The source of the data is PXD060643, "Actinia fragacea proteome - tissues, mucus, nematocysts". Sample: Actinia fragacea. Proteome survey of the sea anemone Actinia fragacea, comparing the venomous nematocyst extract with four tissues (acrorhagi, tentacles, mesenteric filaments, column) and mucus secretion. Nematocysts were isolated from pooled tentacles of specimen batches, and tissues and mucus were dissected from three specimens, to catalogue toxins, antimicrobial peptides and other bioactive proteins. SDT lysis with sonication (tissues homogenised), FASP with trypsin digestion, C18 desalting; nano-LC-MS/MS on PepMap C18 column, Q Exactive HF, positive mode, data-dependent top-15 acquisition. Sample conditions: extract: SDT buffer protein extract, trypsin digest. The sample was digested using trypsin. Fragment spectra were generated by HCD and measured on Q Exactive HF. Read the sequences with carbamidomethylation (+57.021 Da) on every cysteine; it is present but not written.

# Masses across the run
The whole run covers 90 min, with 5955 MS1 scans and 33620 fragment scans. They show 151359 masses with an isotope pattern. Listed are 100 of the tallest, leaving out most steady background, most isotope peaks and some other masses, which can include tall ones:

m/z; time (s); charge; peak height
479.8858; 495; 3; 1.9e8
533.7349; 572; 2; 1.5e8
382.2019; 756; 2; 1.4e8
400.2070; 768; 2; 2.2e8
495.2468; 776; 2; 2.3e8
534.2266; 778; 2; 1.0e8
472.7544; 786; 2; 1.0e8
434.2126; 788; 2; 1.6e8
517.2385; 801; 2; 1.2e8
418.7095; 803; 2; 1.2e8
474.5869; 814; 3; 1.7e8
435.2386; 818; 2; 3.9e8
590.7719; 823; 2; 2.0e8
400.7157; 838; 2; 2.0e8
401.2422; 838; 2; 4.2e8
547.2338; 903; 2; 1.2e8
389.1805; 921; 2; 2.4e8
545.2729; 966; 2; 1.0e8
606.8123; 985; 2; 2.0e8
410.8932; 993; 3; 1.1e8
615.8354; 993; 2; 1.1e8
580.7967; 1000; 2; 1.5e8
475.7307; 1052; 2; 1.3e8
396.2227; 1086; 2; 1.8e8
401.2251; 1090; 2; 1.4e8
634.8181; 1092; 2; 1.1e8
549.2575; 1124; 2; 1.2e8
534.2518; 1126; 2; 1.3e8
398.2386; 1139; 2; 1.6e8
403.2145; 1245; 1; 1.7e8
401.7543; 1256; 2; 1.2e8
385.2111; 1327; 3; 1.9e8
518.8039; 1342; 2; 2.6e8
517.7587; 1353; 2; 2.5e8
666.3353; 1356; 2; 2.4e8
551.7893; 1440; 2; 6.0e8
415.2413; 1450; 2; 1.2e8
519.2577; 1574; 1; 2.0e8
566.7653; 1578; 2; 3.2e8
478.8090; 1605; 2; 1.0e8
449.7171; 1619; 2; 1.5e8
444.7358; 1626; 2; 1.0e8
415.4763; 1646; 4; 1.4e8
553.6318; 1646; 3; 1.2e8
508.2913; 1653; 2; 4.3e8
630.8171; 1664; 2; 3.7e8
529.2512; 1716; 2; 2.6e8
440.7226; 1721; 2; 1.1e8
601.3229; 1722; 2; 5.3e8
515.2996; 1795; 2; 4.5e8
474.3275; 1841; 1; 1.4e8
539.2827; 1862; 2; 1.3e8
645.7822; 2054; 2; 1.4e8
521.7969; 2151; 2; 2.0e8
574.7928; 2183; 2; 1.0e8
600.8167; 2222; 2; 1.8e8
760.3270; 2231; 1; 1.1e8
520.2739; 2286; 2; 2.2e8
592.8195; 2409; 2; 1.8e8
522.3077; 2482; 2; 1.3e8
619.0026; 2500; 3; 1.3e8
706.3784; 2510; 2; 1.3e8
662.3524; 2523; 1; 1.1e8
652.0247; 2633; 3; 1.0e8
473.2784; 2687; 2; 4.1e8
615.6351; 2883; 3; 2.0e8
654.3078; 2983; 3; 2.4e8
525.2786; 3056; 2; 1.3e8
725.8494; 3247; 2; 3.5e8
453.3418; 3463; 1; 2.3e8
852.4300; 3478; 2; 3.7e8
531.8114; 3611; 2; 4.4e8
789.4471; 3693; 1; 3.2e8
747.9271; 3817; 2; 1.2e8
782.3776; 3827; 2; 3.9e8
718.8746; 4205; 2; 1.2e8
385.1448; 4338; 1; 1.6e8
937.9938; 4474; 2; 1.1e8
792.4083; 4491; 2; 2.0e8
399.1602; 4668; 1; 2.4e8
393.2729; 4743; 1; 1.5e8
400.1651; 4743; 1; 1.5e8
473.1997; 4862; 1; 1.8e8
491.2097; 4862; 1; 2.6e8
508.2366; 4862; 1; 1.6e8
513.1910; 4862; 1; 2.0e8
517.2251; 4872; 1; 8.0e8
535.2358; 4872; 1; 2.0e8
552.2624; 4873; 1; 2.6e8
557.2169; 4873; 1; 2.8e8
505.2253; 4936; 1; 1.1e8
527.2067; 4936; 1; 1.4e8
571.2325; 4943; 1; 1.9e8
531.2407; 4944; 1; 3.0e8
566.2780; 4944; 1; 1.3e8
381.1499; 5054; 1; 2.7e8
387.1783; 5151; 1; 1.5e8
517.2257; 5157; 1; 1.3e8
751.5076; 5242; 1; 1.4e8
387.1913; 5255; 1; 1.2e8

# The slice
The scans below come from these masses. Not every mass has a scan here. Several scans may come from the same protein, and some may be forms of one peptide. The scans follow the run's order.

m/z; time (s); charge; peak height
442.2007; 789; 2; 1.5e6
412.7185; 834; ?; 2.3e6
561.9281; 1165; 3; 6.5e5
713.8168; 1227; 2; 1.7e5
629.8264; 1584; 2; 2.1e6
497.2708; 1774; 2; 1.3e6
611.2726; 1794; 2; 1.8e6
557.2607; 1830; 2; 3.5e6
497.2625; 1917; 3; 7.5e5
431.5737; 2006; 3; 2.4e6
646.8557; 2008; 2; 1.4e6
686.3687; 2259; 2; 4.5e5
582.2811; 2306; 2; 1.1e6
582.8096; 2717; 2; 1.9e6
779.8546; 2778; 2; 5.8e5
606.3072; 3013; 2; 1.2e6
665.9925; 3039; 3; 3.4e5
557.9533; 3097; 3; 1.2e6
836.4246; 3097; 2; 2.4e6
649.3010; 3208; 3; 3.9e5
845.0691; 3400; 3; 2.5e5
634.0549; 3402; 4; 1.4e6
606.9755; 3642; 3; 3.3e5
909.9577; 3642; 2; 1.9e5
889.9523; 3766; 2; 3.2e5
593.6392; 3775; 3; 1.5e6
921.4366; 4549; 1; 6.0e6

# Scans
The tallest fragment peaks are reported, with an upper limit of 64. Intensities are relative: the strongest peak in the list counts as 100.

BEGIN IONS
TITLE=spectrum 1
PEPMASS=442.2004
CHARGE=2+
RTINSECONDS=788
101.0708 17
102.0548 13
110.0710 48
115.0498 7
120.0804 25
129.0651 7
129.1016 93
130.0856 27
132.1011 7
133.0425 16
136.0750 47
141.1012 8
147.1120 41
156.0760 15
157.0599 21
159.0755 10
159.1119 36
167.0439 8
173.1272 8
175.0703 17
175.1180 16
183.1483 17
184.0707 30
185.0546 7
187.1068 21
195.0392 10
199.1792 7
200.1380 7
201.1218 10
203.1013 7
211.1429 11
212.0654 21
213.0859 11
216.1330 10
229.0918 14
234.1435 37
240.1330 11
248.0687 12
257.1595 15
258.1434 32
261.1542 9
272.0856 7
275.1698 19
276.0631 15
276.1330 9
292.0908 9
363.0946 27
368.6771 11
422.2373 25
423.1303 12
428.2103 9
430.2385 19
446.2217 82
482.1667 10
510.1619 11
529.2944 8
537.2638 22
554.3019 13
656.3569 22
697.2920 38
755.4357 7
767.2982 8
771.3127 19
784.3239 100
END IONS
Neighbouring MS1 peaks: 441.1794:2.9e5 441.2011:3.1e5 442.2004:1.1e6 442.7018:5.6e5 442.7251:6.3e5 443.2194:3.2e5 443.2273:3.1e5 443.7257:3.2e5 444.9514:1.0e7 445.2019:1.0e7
Interpretation: VSCDFQK (99%)
Source protein: Proteasome subunit beta (LOC116295665, A0A6P8HVM2, Actinia tenebrosa)
Fragment matches: 101.07 -> imm Q | 120.08 -> imm F | 129.10 -> y1-H2O | 130.09 -> y1-NH3 | 133.04 -> imm C(cam) | 147.11 -> y1 | 159.11 -> a2 | 187.11 -> b2 | 257.16 -> y2-H2O | 258.14 -> y2-NH3 | 275.17 -> y2 | 363.09 -> SCD internal | 422.24 -> y3 | 423.13 -> CDF internal | 510.16 -> SCDF internal | 537.26 -> y4 | 697.29 -> y5 | 767.30 -> y6-NH3 | 784.32 -> y6

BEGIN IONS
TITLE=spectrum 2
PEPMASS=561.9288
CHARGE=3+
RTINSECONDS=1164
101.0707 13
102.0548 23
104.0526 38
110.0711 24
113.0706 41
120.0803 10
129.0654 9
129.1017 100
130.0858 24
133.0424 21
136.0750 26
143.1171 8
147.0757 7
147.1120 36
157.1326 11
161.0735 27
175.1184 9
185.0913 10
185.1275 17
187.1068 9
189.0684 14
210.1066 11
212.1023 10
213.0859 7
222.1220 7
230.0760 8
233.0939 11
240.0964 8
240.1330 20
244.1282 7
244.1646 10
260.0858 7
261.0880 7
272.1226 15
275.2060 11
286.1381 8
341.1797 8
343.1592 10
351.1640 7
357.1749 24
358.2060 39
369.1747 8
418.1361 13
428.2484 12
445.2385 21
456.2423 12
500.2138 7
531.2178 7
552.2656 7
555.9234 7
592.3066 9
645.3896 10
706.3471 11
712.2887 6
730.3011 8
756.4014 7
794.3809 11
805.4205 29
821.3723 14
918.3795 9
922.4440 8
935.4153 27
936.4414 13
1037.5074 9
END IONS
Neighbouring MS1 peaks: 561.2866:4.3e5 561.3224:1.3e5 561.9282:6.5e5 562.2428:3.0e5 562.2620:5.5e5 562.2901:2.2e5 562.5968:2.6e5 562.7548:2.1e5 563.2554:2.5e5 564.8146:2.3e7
Interpretation: EKEMETMCEQLKK (90%)
Source protein: ATP synthase subunit d, mitochondrial (LOC116302693, A0A6P8ILQ7, Actinia tenebrosa)
Fragment matches: 101.07 -> imm Q | 102.05 -> a1 | 104.05 -> imm M | 129.10 -> y1-H2O | 130.09 -> y1-NH3 | 133.04 -> imm C(cam) | 147.11 -> y1 | 185.09 -> b3-H2O++ | 240.13 -> b2-H2O | 275.21 -> y2 | 369.17 -> b3-H2O | 418.14 -> CEQ internal | 500.21 -> b4-H2O | 531.22 -> CEQL internal | 555.92 -> precursor-H2O+++ | 645.39 -> y5 | 730.30 -> b6-H2O | 805.42 -> y6 | 1037.51 -> y8

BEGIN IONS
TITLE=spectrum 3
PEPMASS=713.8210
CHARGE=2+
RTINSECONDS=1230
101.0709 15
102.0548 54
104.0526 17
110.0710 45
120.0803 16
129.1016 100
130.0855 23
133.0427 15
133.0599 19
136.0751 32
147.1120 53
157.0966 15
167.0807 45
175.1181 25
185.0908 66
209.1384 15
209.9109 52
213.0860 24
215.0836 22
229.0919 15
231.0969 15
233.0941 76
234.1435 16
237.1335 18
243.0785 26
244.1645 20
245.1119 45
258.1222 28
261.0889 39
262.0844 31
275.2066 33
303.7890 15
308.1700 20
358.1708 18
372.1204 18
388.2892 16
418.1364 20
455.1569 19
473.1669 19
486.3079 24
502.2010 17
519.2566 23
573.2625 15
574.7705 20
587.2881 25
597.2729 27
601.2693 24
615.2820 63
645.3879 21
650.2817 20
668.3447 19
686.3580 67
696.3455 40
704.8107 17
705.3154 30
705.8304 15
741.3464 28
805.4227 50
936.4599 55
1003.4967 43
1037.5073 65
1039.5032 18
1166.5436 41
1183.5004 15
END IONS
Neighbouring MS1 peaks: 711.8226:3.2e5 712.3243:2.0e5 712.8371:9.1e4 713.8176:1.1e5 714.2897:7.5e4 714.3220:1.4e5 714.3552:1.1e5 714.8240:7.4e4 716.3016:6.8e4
Against scan 2, the neutral mass is about 257.14 Da lighter. Recurring here: scan 2's y1, y2, y5, y6 and y8.
Interpretation: EMETMCEQLKK (99%)
Source protein: ATP synthase subunit d, mitochondrial (LOC116302693, A0A6P8ILQ7, Actinia tenebrosa)
Fragment matches: 101.07 -> imm Q | 102.05 -> a1 | 104.05 -> imm M | 129.10 -> y1-H2O | 130.09 -> y1-NH3 | 133.04 -> imm C(cam) | 147.11 -> y1 | 233.09 -> a2 | 243.08 -> b2-H2O | 261.09 -> b2 | 275.21 -> y2 | 372.12 -> b3-H2O | 388.29 -> y3 | 418.14 -> CEQ internal | 473.17 -> b4-H2O | 519.26 -> y8++ | 574.77 -> y9-H2O++ | 645.39 -> y5 | 704.81 -> precursor-H2O++ | 805.42 -> y6 | 936.46 -> y7 | 1037.51 -> y8 | 1166.54 -> y9

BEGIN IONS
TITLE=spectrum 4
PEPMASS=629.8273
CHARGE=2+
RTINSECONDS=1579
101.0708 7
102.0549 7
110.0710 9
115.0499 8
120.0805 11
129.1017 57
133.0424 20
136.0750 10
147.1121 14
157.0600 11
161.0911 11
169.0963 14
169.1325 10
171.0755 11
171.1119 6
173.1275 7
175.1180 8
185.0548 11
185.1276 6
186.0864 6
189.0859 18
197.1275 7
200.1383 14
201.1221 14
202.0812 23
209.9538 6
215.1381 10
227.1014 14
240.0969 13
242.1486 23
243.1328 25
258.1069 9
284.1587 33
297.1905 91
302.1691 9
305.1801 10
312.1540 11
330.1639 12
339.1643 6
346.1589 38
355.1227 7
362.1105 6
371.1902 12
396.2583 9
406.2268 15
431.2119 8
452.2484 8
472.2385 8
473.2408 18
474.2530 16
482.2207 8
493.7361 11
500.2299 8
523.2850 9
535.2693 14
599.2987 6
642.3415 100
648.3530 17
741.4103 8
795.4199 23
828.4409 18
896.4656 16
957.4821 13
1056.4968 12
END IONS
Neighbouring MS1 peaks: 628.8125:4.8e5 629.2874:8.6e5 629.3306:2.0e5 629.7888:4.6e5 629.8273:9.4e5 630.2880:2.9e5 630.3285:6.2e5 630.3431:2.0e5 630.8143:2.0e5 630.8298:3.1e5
Interpretation: TSLESVPAKPET (99%)
Source protein: ATP synthase subunit d, mitochondrial (LOC116302693, A0A6P8ILQ7, Actinia tenebrosa)
Fragment matches: 102.05 -> y1-H2O | 161.09 -> a2 | 171.08 -> b2-H2O | 189.09 -> b2 | 284.16 -> b3-H2O | 297.19 -> PAK internal | 302.17 -> b3 | 312.15 -> SLE-H2O internal | 330.16 -> SLE internal | 346.16 -> y3 | 396.26 -> VPAK internal | 431.21 -> b4 | 474.25 -> y4 | 500.23 -> b5-H2O | 523.29 -> PAKPE internal | 599.30 -> b6-H2O | 642.34 -> y6 | 741.41 -> y7 | 828.44 -> y8 | 896.47 -> b9-NH3 | 957.48 -> y9

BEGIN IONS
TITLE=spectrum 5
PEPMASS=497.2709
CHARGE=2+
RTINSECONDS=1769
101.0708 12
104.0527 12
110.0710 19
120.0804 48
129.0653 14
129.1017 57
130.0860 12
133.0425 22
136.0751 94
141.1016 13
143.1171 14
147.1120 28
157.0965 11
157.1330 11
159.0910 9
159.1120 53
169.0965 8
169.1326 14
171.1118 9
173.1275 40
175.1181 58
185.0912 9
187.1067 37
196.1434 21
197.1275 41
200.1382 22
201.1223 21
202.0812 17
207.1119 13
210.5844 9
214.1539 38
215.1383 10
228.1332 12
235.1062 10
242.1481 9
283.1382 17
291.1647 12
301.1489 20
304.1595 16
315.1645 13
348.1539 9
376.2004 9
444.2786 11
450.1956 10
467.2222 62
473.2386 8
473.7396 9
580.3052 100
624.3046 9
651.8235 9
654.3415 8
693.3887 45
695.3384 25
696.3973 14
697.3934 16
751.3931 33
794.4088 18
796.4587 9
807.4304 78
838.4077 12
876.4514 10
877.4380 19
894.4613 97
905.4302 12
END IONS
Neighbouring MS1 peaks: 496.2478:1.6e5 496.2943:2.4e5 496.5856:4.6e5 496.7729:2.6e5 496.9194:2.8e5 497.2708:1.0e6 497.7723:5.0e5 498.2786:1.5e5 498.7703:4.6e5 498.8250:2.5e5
Interpretation: VSNLLYER (99%)
Source protein: Proteasome subunit beta (LOC116295665, A0A6P8HVM2, Actinia tenebrosa)
Fragment matches: 136.08 -> imm Y | 159.11 -> a2 | 169.10 -> b2-H2O | 175.12 -> y1 | 187.11 -> b2 | 200.14 -> NL-CO internal | 202.08 -> SN internal | 228.13 -> NL internal | 283.14 -> b3-H2O | 301.15 -> b3 | 304.16 -> y2 | 315.16 -> SNL internal | 450.20 -> y3-NH3 | 467.22 -> y3 | 580.31 -> y4 | 693.39 -> y5 | 807.43 -> y6 | 876.45 -> y7-H2O | 877.44 -> y7-NH3 | 894.46 -> y7

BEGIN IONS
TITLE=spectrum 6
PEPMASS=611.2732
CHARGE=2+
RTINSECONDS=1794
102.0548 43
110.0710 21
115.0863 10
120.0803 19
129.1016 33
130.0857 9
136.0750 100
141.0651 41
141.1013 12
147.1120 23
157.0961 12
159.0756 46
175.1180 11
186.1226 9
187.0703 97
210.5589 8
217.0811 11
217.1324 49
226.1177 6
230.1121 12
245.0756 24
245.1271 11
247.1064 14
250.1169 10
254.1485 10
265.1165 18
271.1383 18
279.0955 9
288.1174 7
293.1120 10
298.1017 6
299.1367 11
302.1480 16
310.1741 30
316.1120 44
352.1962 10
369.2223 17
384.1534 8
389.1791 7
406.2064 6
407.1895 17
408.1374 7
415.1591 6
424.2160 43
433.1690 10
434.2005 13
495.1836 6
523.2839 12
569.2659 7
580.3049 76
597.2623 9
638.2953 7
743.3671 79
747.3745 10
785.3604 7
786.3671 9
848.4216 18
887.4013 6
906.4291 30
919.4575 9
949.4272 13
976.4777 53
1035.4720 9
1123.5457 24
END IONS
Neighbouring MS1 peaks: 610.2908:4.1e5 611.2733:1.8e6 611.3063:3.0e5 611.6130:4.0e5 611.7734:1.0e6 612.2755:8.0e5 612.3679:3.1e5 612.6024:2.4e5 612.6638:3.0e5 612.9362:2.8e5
Interpretation: ADEYYGVNYK (99%)
Source protein: Uncharacterized protein LOC116298900 (LOC116298900, A0A6P8I7V3, Actinia tenebrosa)
Fragment matches: 102.05 -> imm E | 129.10 -> y1-H2O | 130.09 -> y1-NH3 | 136.08 -> imm Y | 147.11 -> y1 | 157.10 -> GV internal | 159.08 -> a2 | 187.07 -> b2 | 217.08 -> DE-CO internal | 245.08 -> DE internal | 265.12 -> EY-CO internal | 271.14 -> GVN internal | 288.12 -> a3 | 293.11 -> EY internal | 298.10 -> b3-H2O | 310.17 -> y2 | 316.11 -> b3 | 384.15 -> YYG internal | 406.21 -> y3-H2O | 407.19 -> y3-NH3 | 408.14 -> DEY internal | 424.22 -> y3 | 434.20 -> YGVN internal | 523.28 -> y4 | 580.30 -> y5 | 743.37 -> y6 | 906.43 -> y7 | 1035.47 -> y8

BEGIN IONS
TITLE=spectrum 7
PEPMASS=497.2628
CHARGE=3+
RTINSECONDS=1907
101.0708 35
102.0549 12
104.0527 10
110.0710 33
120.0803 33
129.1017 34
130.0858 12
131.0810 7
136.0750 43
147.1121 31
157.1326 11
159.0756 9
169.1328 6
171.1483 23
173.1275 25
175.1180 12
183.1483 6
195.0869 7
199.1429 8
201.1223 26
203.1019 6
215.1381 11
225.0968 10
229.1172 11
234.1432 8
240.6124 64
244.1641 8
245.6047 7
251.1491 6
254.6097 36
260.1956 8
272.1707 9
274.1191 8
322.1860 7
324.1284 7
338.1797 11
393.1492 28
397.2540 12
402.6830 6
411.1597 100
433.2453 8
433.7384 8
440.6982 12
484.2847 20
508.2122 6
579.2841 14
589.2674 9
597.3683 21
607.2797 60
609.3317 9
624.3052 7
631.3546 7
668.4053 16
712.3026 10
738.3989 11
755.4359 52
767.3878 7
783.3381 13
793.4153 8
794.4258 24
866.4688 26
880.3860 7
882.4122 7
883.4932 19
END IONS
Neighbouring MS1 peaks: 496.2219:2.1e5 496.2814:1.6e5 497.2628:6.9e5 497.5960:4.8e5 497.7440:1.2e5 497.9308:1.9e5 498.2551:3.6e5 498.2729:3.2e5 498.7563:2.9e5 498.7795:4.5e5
Interpretation: HGESPVQSALSHLK (99%)
Source protein: Uncharacterized protein LOC116298900 (LOC116298900, A0A6P8I7V3, Actinia tenebrosa)
Fragment matches: 101.07 -> imm Q | 102.05 -> imm E | 110.07 -> imm H | 129.10 -> y1-H2O | 130.09 -> y1-NH3 | 131.08 -> SA-CO internal | 147.11 -> y1 | 159.08 -> SA internal | 173.13 -> LS-CO internal | 195.09 -> b2 | 201.12 -> LS internal | 225.10 -> SH internal | 245.60 -> b5-H2O++ | 251.15 -> HL internal | 254.61 -> b5++ | 260.20 -> y2 | 324.13 -> b3 | 338.18 -> LSH internal | 393.15 -> b4-H2O | 397.25 -> y3 | 402.68 -> b8-H2O++ | 411.16 -> b4 | 433.25 -> y8-H2O++ | 433.74 -> y8-NH3++ | 484.28 -> y4 | 508.21 -> b5 | 579.28 -> a6 | 589.27 -> b6-H2O | 597.37 -> y5 | 607.28 -> b6 | 668.41 -> y6 | 755.44 -> y7 | 866.47 -> y8-NH3 | 883.49 -> y8

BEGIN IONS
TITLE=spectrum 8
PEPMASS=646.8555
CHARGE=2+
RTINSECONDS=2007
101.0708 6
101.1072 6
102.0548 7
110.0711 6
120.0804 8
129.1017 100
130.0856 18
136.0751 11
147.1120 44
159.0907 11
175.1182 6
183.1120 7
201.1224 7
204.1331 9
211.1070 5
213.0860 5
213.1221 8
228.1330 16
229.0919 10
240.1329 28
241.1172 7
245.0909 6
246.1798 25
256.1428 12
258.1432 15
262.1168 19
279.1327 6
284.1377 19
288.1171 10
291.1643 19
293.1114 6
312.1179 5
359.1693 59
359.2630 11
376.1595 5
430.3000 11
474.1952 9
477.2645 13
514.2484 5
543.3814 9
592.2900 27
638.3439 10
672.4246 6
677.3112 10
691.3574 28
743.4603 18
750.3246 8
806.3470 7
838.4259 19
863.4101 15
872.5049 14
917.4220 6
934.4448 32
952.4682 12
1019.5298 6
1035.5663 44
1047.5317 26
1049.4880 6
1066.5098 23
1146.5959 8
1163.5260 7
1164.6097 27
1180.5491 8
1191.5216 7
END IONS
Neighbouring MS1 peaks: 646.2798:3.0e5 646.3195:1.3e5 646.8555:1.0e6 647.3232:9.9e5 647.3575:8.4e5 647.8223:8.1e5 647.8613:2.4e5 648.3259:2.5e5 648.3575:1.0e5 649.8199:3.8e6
Interpretation: KEYEAELALVK (99%)
Source protein: ATP synthase subunit d, mitochondrial (LOC116302693, A0A6P8ILQ7, Actinia tenebrosa)
Fragment matches: 101.11 -> a1 | 102.05 -> imm E | 129.10 -> y1-H2O | 130.09 -> y1-NH3 | 136.08 -> imm Y | 147.11 -> y1 | 240.13 -> b2-H2O | 241.12 -> b2-NH3 | 246.18 -> y2 | 258.14 -> b2 | 293.11 -> EY internal | 359.26 -> y3 | 430.30 -> y4 | 543.38 -> y5 | 638.34 -> precursor-NH3++ | 672.42 -> y6 | 743.46 -> y7 | 750.32 -> b6 | 863.41 -> b7 | 872.50 -> y8 | 917.42 -> b8-NH3 | 934.44 -> b8 | 1019.53 -> a9 | 1035.57 -> y9 | 1047.53 -> b9 | 1146.60 -> b10 | 1164.61 -> y10

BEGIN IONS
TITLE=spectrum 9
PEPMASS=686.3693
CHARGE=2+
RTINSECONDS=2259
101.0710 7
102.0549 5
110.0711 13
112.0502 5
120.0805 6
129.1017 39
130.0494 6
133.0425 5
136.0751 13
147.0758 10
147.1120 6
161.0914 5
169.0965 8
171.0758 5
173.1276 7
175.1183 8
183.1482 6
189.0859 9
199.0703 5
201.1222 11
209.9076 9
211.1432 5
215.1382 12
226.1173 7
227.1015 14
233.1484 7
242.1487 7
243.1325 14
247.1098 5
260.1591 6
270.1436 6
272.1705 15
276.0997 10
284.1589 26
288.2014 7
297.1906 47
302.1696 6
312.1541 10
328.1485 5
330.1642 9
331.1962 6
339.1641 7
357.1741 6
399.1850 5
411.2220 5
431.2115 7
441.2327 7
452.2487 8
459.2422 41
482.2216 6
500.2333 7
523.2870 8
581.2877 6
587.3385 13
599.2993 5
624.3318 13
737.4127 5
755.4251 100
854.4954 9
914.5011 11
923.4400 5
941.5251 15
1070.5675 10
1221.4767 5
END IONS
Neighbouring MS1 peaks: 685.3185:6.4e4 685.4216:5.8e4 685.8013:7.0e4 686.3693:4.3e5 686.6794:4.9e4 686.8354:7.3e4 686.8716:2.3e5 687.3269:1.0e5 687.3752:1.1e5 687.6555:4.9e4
Against scan 4, the neutral mass is about 113.08 Da heavier. Recurring here: scan 4's b2, b3 and b4. Moved by the same mass: scan 4's y3 to 459.24 (y4 here), y4 to 587.34 (y5 here), y6 to 755.43 (y7 here), y7 to 854.50 (y8 here), y8 to 941.53 (y9 here).
Interpretation: TSLESVPAKPETI (99%)
Source protein: ATP synthase subunit d, mitochondrial (LOC116302693, A0A6P8ILQ7, Actinia tenebrosa)
Fragment matches: 102.05 -> imm E | 161.09 -> a2 | 169.10 -> PA internal | 171.08 -> b2-H2O | 173.13 -> SL-CO internal | 189.09 -> b2 | 201.12 -> SL internal | 215.14 -> y2-H2O | 227.10 -> PE internal | 233.15 -> y2 | 243.13 -> LE internal | 284.16 -> b3-H2O | 297.19 -> PAK internal | 302.17 -> b3 | 312.15 -> SLE-H2O internal | 328.15 -> PET internal | 330.16 -> SLE internal | 431.21 -> b4 | 441.23 -> y4-H2O | 459.24 -> y4 | 500.23 -> b5-H2O | 523.29 -> PAKPE internal | 587.34 -> y5 | 599.30 -> b6-H2O | 624.33 -> PAKPET internal | 737.41 -> y7-H2O | 755.43 -> y7 | 854.50 -> y8 | 941.53 -> y9 | 1070.57 -> y10

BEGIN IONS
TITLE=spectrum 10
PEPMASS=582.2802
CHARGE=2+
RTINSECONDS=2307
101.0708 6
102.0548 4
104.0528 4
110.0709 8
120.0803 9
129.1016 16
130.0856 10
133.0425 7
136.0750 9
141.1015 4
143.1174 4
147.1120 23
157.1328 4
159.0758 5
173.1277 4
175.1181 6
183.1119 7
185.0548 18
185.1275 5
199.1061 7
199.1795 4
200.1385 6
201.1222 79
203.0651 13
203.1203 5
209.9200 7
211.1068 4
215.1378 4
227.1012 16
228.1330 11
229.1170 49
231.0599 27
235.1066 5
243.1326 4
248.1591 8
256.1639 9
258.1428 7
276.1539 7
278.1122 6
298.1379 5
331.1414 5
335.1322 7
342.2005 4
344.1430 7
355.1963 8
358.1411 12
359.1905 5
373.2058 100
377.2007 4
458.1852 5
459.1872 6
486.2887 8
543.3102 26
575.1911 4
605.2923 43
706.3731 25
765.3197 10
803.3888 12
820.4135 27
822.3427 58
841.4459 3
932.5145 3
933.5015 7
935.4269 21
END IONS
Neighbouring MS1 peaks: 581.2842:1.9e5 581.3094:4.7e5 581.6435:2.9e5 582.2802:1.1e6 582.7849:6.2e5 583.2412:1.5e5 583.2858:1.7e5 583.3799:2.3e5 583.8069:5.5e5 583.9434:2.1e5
Interpretation: DLIGCPMETK (90%)
Source protein: Proteasome subunit beta (LOC116295665, A0A6P8HVM2, Actinia tenebrosa)
Fragment matches: 102.05 -> imm E | 104.05 -> imm M | 129.10 -> y1-H2O | 130.09 -> y1-NH3 | 133.04 -> imm C(cam) | 147.11 -> y1 | 201.12 -> a2 | 211.11 -> b2-H2O | 229.12 -> b2 | 248.16 -> y2 | 331.14 -> IGC internal | 342.20 -> b3 | 358.14 -> PME internal | 359.19 -> y3-H2O | 377.20 -> y3 | 459.19 -> PMET internal | 605.29 -> y5 | 765.32 -> y6 | 822.34 -> y7 | 935.43 -> y8

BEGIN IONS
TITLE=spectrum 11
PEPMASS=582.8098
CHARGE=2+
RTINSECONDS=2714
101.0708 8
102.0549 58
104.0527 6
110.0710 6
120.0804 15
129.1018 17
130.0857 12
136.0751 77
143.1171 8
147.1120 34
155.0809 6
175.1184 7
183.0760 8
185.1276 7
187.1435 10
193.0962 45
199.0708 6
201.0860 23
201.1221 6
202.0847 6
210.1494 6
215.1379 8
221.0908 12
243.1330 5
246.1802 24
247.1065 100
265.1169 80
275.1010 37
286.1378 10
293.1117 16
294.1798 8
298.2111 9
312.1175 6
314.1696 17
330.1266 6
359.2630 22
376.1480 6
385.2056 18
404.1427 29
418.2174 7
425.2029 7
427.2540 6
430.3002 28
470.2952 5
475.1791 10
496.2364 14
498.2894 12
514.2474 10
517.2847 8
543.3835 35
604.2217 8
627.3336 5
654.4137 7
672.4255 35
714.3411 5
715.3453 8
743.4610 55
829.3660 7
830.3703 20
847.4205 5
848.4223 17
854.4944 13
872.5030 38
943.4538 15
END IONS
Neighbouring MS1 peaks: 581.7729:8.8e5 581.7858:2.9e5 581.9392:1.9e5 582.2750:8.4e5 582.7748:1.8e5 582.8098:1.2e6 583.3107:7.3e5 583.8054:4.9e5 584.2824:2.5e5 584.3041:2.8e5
Compared with scan 8, this peptide measures about 128.09 Da lighter. Shared peaks include that scan's y1, y2, y3, y4, y5, y6, y7 and y8.
Interpretation: EYEAELALVK (99%)
Source protein: ATP synthase subunit d, mitochondrial (LOC116302693, A0A6P8ILQ7, Actinia tenebrosa)
Fragment matches: 102.05 -> a1 | 129.10 -> y1-H2O | 130.09 -> y1-NH3 | 136.08 -> imm Y | 147.11 -> y1 | 183.08 -> EA-H2O internal | 185.13 -> LA internal | 201.09 -> EA internal | 215.14 -> EL-CO internal | 243.13 -> EL internal | 246.18 -> y2 | 265.12 -> a2 | 275.10 -> b2-H2O | 293.11 -> b2 | 298.21 -> LAL internal | 312.12 -> EAE-H2O internal | 314.17 -> AEL internal | 330.13 -> EAE internal | 359.26 -> y3 | 385.21 -> AELA internal | 404.14 -> b3-H2O | 427.25 -> ELAL internal | 430.30 -> y4 | 475.18 -> b4-H2O | 543.38 -> y5 | 604.22 -> b5-H2O | 654.41 -> y6-H2O | 672.43 -> y6 | 743.46 -> y7 | 854.49 -> y8-H2O | 872.50 -> y8

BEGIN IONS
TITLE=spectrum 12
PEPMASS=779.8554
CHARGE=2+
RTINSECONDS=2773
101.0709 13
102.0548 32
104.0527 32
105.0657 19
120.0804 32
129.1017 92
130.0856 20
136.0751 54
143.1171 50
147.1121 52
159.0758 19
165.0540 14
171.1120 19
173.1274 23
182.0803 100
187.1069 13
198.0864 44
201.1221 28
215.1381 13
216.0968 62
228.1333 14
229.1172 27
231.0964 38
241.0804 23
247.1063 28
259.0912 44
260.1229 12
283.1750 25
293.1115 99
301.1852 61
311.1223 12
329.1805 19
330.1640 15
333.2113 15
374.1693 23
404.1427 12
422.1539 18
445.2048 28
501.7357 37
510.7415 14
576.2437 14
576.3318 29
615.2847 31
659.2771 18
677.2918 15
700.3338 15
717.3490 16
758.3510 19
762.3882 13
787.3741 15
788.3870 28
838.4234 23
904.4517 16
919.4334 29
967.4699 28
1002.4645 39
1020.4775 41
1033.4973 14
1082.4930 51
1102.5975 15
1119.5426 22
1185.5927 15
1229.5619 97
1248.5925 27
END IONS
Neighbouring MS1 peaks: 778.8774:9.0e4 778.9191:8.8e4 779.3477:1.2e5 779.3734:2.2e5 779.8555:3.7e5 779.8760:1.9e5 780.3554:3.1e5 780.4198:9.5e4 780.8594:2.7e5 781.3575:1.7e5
Interpretation: SQKPFEAMTVEEY (99%)
Source protein: ATP synthase subunit d, mitochondrial (LOC116302693, A0A6P8ILQ7, Actinia tenebrosa)
Fragment matches: 101.07 -> imm Q | 102.05 -> imm E | 104.05 -> imm M | 120.08 -> imm F | 136.08 -> imm Y | 182.08 -> y1 | 198.09 -> b2-H2O | 216.10 -> b2 | 293.11 -> y2-H2O | 311.12 -> y2 | 330.16 -> TVE internal | 374.17 -> PFE internal | 422.15 -> y3-H2O | 445.20 -> PFEA internal | 501.74 -> b9-H2O++ | 510.74 -> b9++ | 576.24 -> PFEAM internal | 677.29 -> PFEAMT internal | 700.33 -> b6-NH3 | 717.35 -> b6 | 788.39 -> b7 | 919.43 -> b8 | 1002.46 -> b9-H2O | 1020.48 -> b9 | 1119.54 -> b10 | 1248.59 -> b11

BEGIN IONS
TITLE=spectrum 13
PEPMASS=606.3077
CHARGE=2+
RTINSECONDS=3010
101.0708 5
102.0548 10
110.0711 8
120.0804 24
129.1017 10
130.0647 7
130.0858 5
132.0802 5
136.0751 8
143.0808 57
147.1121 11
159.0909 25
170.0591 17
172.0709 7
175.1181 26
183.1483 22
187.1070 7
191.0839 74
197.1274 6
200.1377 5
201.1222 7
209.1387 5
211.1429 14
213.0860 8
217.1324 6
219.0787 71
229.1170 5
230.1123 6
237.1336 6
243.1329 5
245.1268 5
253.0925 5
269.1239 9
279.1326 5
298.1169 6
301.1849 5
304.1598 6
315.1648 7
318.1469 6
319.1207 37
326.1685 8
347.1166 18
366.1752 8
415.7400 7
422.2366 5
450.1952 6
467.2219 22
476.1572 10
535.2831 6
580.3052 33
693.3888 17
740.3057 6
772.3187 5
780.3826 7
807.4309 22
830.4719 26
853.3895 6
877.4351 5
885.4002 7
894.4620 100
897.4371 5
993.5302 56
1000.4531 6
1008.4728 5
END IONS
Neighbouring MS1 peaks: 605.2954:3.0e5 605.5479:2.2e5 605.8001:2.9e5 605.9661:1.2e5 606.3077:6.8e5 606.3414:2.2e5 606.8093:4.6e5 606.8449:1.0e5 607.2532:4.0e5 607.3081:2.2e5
Against scan 5, this peptide measures about 218.07 Da heavier. The peaks in common include scan 5's y1, y2, y3, y4, y5, y6 and y7.
Interpretation: SMVSNLLYER (99%)
Source protein: Proteasome subunit beta (LOC116295665, A0A6P8HVM2, Actinia tenebrosa)
Fragment matches: 102.05 -> imm E | 136.08 -> imm Y | 175.12 -> y1 | 187.11 -> VS internal | 191.08 -> a2 | 219.08 -> b2 | 304.16 -> y2 | 315.16 -> SNL internal | 318.15 -> b3 | 450.20 -> y3-NH3 | 467.22 -> y3 | 580.31 -> y4 | 693.39 -> y5 | 807.43 -> y6 | 877.44 -> y7-NH3 | 894.46 -> y7 | 993.53 -> y8

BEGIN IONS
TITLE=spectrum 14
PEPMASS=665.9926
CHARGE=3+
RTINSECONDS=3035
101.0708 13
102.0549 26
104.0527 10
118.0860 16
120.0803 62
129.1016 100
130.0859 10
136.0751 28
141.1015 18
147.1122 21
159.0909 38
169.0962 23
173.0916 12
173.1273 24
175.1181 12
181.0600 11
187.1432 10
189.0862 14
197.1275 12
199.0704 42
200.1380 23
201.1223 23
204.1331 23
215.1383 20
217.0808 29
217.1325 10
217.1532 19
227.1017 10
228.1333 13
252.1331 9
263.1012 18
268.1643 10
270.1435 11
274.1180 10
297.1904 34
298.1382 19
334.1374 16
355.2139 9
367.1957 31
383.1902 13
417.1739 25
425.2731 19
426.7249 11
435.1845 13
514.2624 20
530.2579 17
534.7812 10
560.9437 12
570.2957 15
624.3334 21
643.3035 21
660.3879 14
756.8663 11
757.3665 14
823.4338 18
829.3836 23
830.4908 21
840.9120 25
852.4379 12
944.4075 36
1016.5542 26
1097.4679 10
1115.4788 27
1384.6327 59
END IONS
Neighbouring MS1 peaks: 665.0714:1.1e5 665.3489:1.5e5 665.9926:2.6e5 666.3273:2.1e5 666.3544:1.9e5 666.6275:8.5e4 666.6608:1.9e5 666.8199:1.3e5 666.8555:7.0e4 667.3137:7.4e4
Interpretation: ESVPAKPETIDWEFYGK (99%)
Source protein: ATP synthase subunit d, mitochondrial (LOC116302693, A0A6P8ILQ7, Actinia tenebrosa)
Fragment matches: 102.05 -> a1 | 120.08 -> imm F | 129.10 -> y1-H2O | 130.09 -> y1-NH3 | 136.08 -> imm Y | 141.10 -> PA-CO internal | 147.11 -> y1 | 159.09 -> imm W | 169.10 -> PA internal | 187.14 -> TI-CO internal | 189.09 -> a2 | 197.13 -> VP internal | 199.07 -> b2-H2O | 200.14 -> AK internal | 204.13 -> y2 | 215.14 -> TI internal | 217.08 -> b2 | 227.10 -> PE internal | 268.16 -> VPA internal | 297.19 -> PAK internal | 298.14 -> b3-H2O | 367.20 -> y3 | 514.26 -> y4 | 560.94 -> y14+++ | 624.33 -> PAKPET internal | 643.30 -> y5 | 756.87 -> y12++ | 757.37 -> y12++ M+1 | 829.38 -> y6 | 840.91 -> y14++ | 944.41 -> y7 | 1384.63 -> y11

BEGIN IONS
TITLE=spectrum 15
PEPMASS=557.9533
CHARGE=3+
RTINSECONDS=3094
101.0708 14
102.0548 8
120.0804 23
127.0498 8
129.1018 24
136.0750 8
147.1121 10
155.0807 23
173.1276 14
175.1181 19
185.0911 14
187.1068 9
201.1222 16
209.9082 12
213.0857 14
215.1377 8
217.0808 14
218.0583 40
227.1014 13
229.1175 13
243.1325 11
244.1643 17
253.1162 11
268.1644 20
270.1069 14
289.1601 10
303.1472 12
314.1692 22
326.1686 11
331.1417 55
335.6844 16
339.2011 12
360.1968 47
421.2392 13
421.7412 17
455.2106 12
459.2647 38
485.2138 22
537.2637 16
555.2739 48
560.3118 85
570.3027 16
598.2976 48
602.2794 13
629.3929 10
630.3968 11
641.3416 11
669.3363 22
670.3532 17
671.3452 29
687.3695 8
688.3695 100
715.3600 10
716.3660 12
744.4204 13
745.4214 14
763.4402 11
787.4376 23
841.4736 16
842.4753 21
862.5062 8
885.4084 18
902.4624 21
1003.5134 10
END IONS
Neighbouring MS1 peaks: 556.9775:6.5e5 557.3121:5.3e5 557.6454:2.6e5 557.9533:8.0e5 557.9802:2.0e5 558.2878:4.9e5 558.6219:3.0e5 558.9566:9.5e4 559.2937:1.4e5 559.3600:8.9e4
Interpretation: CGLPGLATDVQTVANR (99%)
Source protein: Proteasome subunit beta (LOC116295665, A0A6P8HVM2, Actinia tenebrosa)
Fragment matches: 101.07 -> imm Q | 155.08 -> PG internal | 173.13 -> TV-CO internal | 175.12 -> y1 | 201.12 -> TV internal | 217.08 -> TD internal | 218.06 -> b2 | 268.16 -> GLP internal | 289.16 -> y2 | 303.15 -> a3 | 331.14 -> b3 | 335.68 -> y6-H2O++ | 339.20 -> PGLA internal | 360.20 -> y3 | 459.26 -> y4 | 485.21 -> b5 | 555.27 -> PGLATD internal | 560.31 -> y5 | 570.30 -> a6 | 598.30 -> b6 | 641.34 -> a7 | 669.34 -> b7 | 670.35 -> y6-H2O | 671.35 -> y6-NH3 | 688.37 -> y6 | 787.44 -> y7 | 885.41 -> b9 | 902.46 -> y8 | 1003.51 -> y9

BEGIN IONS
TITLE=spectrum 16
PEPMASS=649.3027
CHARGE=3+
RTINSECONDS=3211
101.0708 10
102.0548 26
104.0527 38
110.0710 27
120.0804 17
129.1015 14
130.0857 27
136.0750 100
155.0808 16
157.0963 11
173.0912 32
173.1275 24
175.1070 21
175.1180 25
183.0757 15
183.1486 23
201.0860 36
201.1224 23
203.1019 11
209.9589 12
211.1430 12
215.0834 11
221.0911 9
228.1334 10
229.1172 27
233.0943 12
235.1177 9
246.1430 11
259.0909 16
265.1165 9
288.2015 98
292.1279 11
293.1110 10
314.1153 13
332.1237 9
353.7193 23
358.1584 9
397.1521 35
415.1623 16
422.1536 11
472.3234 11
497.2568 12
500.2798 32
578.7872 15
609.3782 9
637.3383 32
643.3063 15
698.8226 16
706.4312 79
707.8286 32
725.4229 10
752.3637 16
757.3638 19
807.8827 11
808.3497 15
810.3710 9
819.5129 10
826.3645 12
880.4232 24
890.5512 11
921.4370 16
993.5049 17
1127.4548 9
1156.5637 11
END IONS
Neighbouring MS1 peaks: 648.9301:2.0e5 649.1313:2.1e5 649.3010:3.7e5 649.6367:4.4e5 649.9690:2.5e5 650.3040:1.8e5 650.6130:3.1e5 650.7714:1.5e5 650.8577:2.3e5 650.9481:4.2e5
Interpretation: EAMTVEEYLQDHPDLR (99%)
Source protein: ATP synthase subunit d, mitochondrial (LOC116302693, A0A6P8ILQ7, Actinia tenebrosa)
Fragment matches: 101.07 -> imm Q | 102.05 -> a1 | 104.05 -> imm M | 110.07 -> imm H | 136.08 -> imm Y | 173.09 -> a2 | 173.13 -> TV-CO internal | 175.12 -> y1 | 183.08 -> b2-H2O | 201.09 -> b2 | 201.12 -> TV internal | 215.08 -> MT-H2O internal | 229.12 -> VE internal | 233.09 -> MT internal | 235.12 -> HP internal | 259.09 -> EE internal | 265.12 -> EY-CO internal | 288.20 -> y2 | 293.11 -> EY internal | 314.12 -> b3-H2O | 332.12 -> b3 | 358.16 -> VEE internal | 415.16 -> b4-H2O | 422.15 -> EEY internal | 497.26 -> y8++ | 500.28 -> y4 | 578.79 -> y9++ | 637.34 -> y5 | 643.31 -> y10++ | 698.82 -> y11-H2O++ | 707.83 -> y11++ | 752.36 -> y6 | 757.36 -> y12++ | 807.88 -> y13++ | 880.42 -> y7 | 993.50 -> y8 | 1156.56 -> y9

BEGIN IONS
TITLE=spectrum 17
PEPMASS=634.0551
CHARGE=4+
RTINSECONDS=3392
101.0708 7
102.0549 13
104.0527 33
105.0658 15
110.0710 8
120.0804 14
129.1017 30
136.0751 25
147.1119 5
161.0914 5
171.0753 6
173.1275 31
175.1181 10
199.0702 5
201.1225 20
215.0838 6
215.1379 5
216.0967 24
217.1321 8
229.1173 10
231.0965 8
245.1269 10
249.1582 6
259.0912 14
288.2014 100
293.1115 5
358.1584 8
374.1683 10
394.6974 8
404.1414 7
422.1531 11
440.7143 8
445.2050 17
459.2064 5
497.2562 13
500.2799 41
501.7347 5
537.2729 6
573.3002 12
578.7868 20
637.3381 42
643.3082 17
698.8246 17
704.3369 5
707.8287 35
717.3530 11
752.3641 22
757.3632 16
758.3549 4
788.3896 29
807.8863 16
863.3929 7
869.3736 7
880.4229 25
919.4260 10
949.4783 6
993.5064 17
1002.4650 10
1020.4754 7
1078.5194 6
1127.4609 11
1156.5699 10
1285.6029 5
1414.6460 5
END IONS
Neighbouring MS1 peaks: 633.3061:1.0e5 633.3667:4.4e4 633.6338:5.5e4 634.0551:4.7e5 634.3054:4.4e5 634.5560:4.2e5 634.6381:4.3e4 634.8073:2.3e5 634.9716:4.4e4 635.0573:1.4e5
Against scan 16, this peptide measures about 587.31 Da heavier. Recurring here: scan 16's y8, y8++, y9, y9++, y10++, y11++, y12++ and y13++. Moved by the same mass: scan 16's b2 to 788.39 (b7 here), b3 to 919.43 (b8 here).
Interpretation: SQKPFEAMTVEEYLQDHPDLR (99%)
Source protein: ATP synthase subunit d, mitochondrial (LOC116302693, A0A6P8ILQ7, Actinia tenebrosa)
Fragment matches: 101.07 -> imm Q | 102.05 -> imm E | 104.05 -> imm M | 110.07 -> imm H | 120.08 -> imm F | 136.08 -> imm Y | 173.13 -> TV-CO internal | 175.12 -> y1 | 199.07 -> b2-NH3 | 201.12 -> TV internal | 216.10 -> b2 | 217.13 -> PF-CO internal | 229.12 -> VE internal | 231.10 -> EE-CO internal | 245.13 -> PF internal | 259.09 -> EE internal | 288.20 -> y2 | 293.11 -> EY internal | 358.16 -> VEE internal | 374.17 -> PFE internal | 394.70 -> b7++ | 404.14 -> EEY-H2O internal | 422.15 -> EEY internal | 440.71 -> y7++ | 445.21 -> PFEA internal | 459.21 -> TVEE internal | 497.26 -> y8++ | 500.28 -> y4 | 501.73 -> b9-H2O++ | 578.79 -> y9++ | 637.34 -> y5 | 643.31 -> y10++ | 698.82 -> y11-H2O++ | 707.83 -> y11++ | 717.35 -> b6 | 752.36 -> y6 | 757.36 -> y12++ | 788.39 -> b7 | 807.89 -> y13++ | 863.39 -> y7-NH3 | 880.42 -> y7 | 919.43 -> b8 | 993.51 -> y8 | 1002.47 -> b9-H2O | 1020.48 -> b9 | 1156.57 -> y9 | 1285.60 -> y10 | 1414.65 -> y11

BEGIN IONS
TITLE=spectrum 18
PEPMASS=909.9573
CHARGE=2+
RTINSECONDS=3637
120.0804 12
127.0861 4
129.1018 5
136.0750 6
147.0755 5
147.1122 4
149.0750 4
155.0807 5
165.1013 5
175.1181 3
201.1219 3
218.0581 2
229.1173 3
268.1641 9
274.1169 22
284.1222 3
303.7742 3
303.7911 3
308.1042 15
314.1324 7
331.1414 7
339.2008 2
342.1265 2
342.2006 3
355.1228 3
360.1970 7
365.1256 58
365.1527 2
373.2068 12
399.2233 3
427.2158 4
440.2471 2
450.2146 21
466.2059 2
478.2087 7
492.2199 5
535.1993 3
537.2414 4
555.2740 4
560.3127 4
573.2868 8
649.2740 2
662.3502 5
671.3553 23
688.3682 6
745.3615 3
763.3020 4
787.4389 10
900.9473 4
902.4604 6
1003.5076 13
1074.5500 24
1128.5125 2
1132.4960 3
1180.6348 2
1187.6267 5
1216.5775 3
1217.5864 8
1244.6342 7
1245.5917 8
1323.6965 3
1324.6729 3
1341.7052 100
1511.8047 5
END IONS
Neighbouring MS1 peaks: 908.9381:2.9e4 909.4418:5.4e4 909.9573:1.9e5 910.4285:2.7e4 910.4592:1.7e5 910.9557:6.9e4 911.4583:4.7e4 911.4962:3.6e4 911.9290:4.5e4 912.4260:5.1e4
Compared with scan 15, this peptide measures about 147.06 Da heavier. Recurring here: scan 15's y1, y3, y5, y6, y7, y8 and y9. Shifted by that mass: that scan's b2 to 365.13 (b3 here), b3 to 478.21 (b4 here), b6 to 745.36 (b7 here).
Interpretation: FCGLPGLATDVQTVANR (99%)
Source protein: Proteasome subunit beta (LOC116295665, A0A6P8HVM2, Actinia tenebrosa)
Fragment matches: 120.08 -> imm F | 127.09 -> PG-CO internal | 155.08 -> PG internal | 175.12 -> y1 | 201.12 -> TV internal | 218.06 -> CG internal | 268.16 -> GLP internal | 308.10 -> b2 | 331.14 -> CGL internal | 339.20 -> PGLA internal | 360.20 -> y3 | 365.13 -> b3 | 440.25 -> PGLAT internal | 450.21 -> a4 | 478.21 -> b4 | 555.27 -> PGLATD internal | 560.31 -> y5 | 662.35 -> y13-H2O++ | 671.36 -> y13++ | 688.37 -> y6 | 745.36 -> b7 | 787.44 -> y7 | 900.95 -> precursor-H2O++ | 902.46 -> y8 | 1003.51 -> y9 | 1074.55 -> y10 | 1187.63 -> y11 | 1323.70 -> y13-H2O | 1324.67 -> y13-NH3 | 1341.71 -> y13 | 1511.80 -> y15

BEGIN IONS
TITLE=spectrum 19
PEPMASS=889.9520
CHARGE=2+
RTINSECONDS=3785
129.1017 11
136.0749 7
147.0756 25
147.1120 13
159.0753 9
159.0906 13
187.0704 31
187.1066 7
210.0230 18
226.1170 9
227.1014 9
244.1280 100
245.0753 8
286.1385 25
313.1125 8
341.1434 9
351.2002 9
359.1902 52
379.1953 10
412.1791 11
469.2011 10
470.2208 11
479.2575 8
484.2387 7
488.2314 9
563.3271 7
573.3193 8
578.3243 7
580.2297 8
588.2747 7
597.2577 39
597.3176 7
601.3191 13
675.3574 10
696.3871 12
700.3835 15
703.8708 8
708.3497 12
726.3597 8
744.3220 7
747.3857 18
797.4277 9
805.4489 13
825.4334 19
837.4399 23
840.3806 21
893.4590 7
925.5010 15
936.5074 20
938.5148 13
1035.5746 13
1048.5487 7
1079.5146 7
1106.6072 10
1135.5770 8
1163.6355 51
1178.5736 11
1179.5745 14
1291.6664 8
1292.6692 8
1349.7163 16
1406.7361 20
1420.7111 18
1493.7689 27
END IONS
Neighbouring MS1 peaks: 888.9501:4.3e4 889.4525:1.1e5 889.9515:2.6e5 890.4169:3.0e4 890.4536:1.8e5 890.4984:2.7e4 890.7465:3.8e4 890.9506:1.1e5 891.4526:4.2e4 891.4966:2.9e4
Interpretation: DAVSGWGAVVHVIEPDK (99%)
Source protein: Proteasome subunit beta (LOC116295665, A0A6P8HVM2, Actinia tenebrosa)
Fragment matches: 129.10 -> y1-H2O | 147.11 -> y1 | 159.08 -> a2 | 159.09 -> imm W | 187.07 -> b2 | 187.11 -> VS internal | 227.10 -> EP internal | 244.13 -> y2-H2O | 286.14 -> b3 | 359.19 -> y3 | 412.18 -> b5-H2O | 470.22 -> y4-H2O | 479.26 -> HVIE internal | 488.23 -> y4 | 573.32 -> y11-H2O++ | 601.32 -> y5 | 675.36 -> y12++ | 700.38 -> y6 | 703.87 -> y13++ | 744.32 -> b8 | 747.39 -> y14++ | 837.44 -> y7 | 936.51 -> y8 | 1035.57 -> y9 | 1079.51 -> b11 | 1106.61 -> y10 | 1163.64 -> y11 | 1178.57 -> b12 | 1179.57 -> b12 M+1 | 1291.67 -> b13 | 1292.67 -> b13 M+1 | 1349.72 -> y12 | 1406.74 -> y13 | 1420.71 -> b14 | 1493.77 -> y14

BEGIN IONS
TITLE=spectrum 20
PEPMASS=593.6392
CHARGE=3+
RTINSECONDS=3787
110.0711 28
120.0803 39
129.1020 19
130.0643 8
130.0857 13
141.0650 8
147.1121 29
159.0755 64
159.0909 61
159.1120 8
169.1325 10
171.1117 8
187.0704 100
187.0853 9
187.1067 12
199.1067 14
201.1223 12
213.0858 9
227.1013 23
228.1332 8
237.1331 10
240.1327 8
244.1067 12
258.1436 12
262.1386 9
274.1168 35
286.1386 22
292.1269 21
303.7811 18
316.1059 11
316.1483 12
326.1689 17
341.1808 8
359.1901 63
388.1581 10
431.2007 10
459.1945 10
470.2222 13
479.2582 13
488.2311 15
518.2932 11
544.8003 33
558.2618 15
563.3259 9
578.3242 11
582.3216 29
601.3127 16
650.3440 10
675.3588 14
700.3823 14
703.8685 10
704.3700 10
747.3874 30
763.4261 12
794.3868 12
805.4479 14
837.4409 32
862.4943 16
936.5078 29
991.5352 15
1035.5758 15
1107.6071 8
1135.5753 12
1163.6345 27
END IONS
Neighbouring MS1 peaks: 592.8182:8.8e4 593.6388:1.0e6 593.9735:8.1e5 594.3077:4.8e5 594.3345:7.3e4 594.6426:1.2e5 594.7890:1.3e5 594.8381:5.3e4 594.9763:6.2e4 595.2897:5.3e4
The same neutral mass as scan 19, at another charge and at about the same time. The peaks in common include scan 19's y6, y7, y8, y9, y11, y12++, y13++ and y14++.
Interpretation: DAVSGWGAVVHVIEPDK (99%)
Source protein: Proteasome subunit beta (LOC116295665, A0A6P8HVM2, Actinia tenebrosa)
Fragment matches: 110.07 -> imm H | 129.10 -> y1-H2O | 130.09 -> y1-NH3 | 147.11 -> y1 | 159.08 -> a2 | 159.09 -> imm W | 159.11 -> VS-CO internal | 171.11 -> AV internal | 187.07 -> b2 | 187.11 -> VS internal | 199.11 -> EP-CO internal | 213.09 -> PD internal | 227.10 -> EP internal | 228.13 -> GAV internal | 237.13 -> VH internal | 244.11 -> GW internal | 258.14 -> a3 | 262.14 -> y2 | 286.14 -> b3 | 341.18 -> y3-H2O | 359.19 -> y3 | 388.16 -> SGWG internal | 470.22 -> y4-H2O | 479.26 -> HVIE internal | 488.23 -> y4 | 518.29 -> y9++ | 544.80 -> y10-H2O++ | 582.32 -> y11++ | 601.31 -> y5 | 675.36 -> y12++ | 700.38 -> y6 | 703.87 -> y13++ | 704.37 -> y13++ M+1 | 747.39 -> y14++ | 837.44 -> y7 | 936.51 -> y8 | 1035.58 -> y9 | 1163.63 -> y11

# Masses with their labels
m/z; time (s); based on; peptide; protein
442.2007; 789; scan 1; VSCDFQK; Proteasome subunit beta (A0A6P8HVM2)
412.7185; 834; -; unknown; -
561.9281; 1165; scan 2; EKEMETMCEQLKK; ATP synthase subunit d, mitochondrial (A0A6P8ILQ7)
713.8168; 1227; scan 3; EMETMCEQLKK; ATP synthase subunit d, mitochondrial (A0A6P8ILQ7)
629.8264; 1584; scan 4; TSLESVPAKPET; ATP synthase subunit d, mitochondrial (A0A6P8ILQ7)
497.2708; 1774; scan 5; VSNLLYER; Proteasome subunit beta (A0A6P8HVM2)
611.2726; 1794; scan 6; ADEYYGVNYK; Uncharacterized protein LOC116298900 (A0A6P8I7V3)
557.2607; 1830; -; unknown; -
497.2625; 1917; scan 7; HGESPVQSALSHLK; Uncharacterized protein LOC116298900 (A0A6P8I7V3)
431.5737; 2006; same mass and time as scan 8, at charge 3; KEYEAELALVK; ATP synthase subunit d, mitochondrial (A0A6P8ILQ7)
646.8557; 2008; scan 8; KEYEAELALVK; ATP synthase subunit d, mitochondrial (A0A6P8ILQ7)
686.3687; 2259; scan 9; TSLESVPAKPETI; ATP synthase subunit d, mitochondrial (A0A6P8ILQ7)
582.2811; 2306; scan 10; DLIGCPMETK; Proteasome subunit beta (A0A6P8HVM2)
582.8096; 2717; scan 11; EYEAELALVK; ATP synthase subunit d, mitochondrial (A0A6P8ILQ7)
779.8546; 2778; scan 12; SQKPFEAMTVEEY; ATP synthase subunit d, mitochondrial (A0A6P8ILQ7)
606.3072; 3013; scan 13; SMVSNLLYER; Proteasome subunit beta (A0A6P8HVM2)
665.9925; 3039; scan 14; ESVPAKPETIDWEFYGK; ATP synthase subunit d, mitochondrial (A0A6P8ILQ7)
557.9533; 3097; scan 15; CGLPGLATDVQTVANR; Proteasome subunit beta (A0A6P8HVM2)
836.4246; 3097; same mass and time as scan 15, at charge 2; CGLPGLATDVQTVANR; Proteasome subunit beta (A0A6P8HVM2)
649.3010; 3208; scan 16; EAMTVEEYLQDHPDLR; ATP synthase subunit d, mitochondrial (A0A6P8ILQ7)
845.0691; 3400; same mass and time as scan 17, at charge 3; SQKPFEAMTVEEYLQDHPDLR; ATP synthase subunit d, mitochondrial (A0A6P8ILQ7)
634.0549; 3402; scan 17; SQKPFEAMTVEEYLQDHPDLR; ATP synthase subunit d, mitochondrial (A0A6P8ILQ7)
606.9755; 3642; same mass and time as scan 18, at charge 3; FCGLPGLATDVQTVANR; Proteasome subunit beta (A0A6P8HVM2)
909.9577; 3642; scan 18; FCGLPGLATDVQTVANR; Proteasome subunit beta (A0A6P8HVM2)
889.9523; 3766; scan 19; DAVSGWGAVVHVIEPDK; Proteasome subunit beta (A0A6P8HVM2)
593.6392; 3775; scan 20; DAVSGWGAVVHVIEPDK; Proteasome subunit beta (A0A6P8HVM2)
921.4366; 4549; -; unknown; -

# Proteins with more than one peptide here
- Scans 1, 5, 10, 13, 15, 18, 19 and 20: 7 peptides of Proteasome subunit beta (LOC116295665, A0A6P8HVM2, Actinia tenebrosa). These scans cover residues 35-41, 50-66, 89-98, 125-134 and 178-194 of its 205 residues.
- Scans 2, 3, 4, 8, 9, 11, 12, 14, 16 and 17: 10 peptides of ATP synthase subunit d, mitochondrial (LOC116302693, A0A6P8ILQ7, Actinia tenebrosa). These scans cover residues 40-59, 94-106 and 113-144 of its 157 residues.
- Scans 6 and 7: 2 peptides of Uncharacterized protein LOC116298900 (LOC116298900, A0A6P8I7V3, Actinia tenebrosa). These scans cover residues 30-43 and 450-459 of its 490 residues.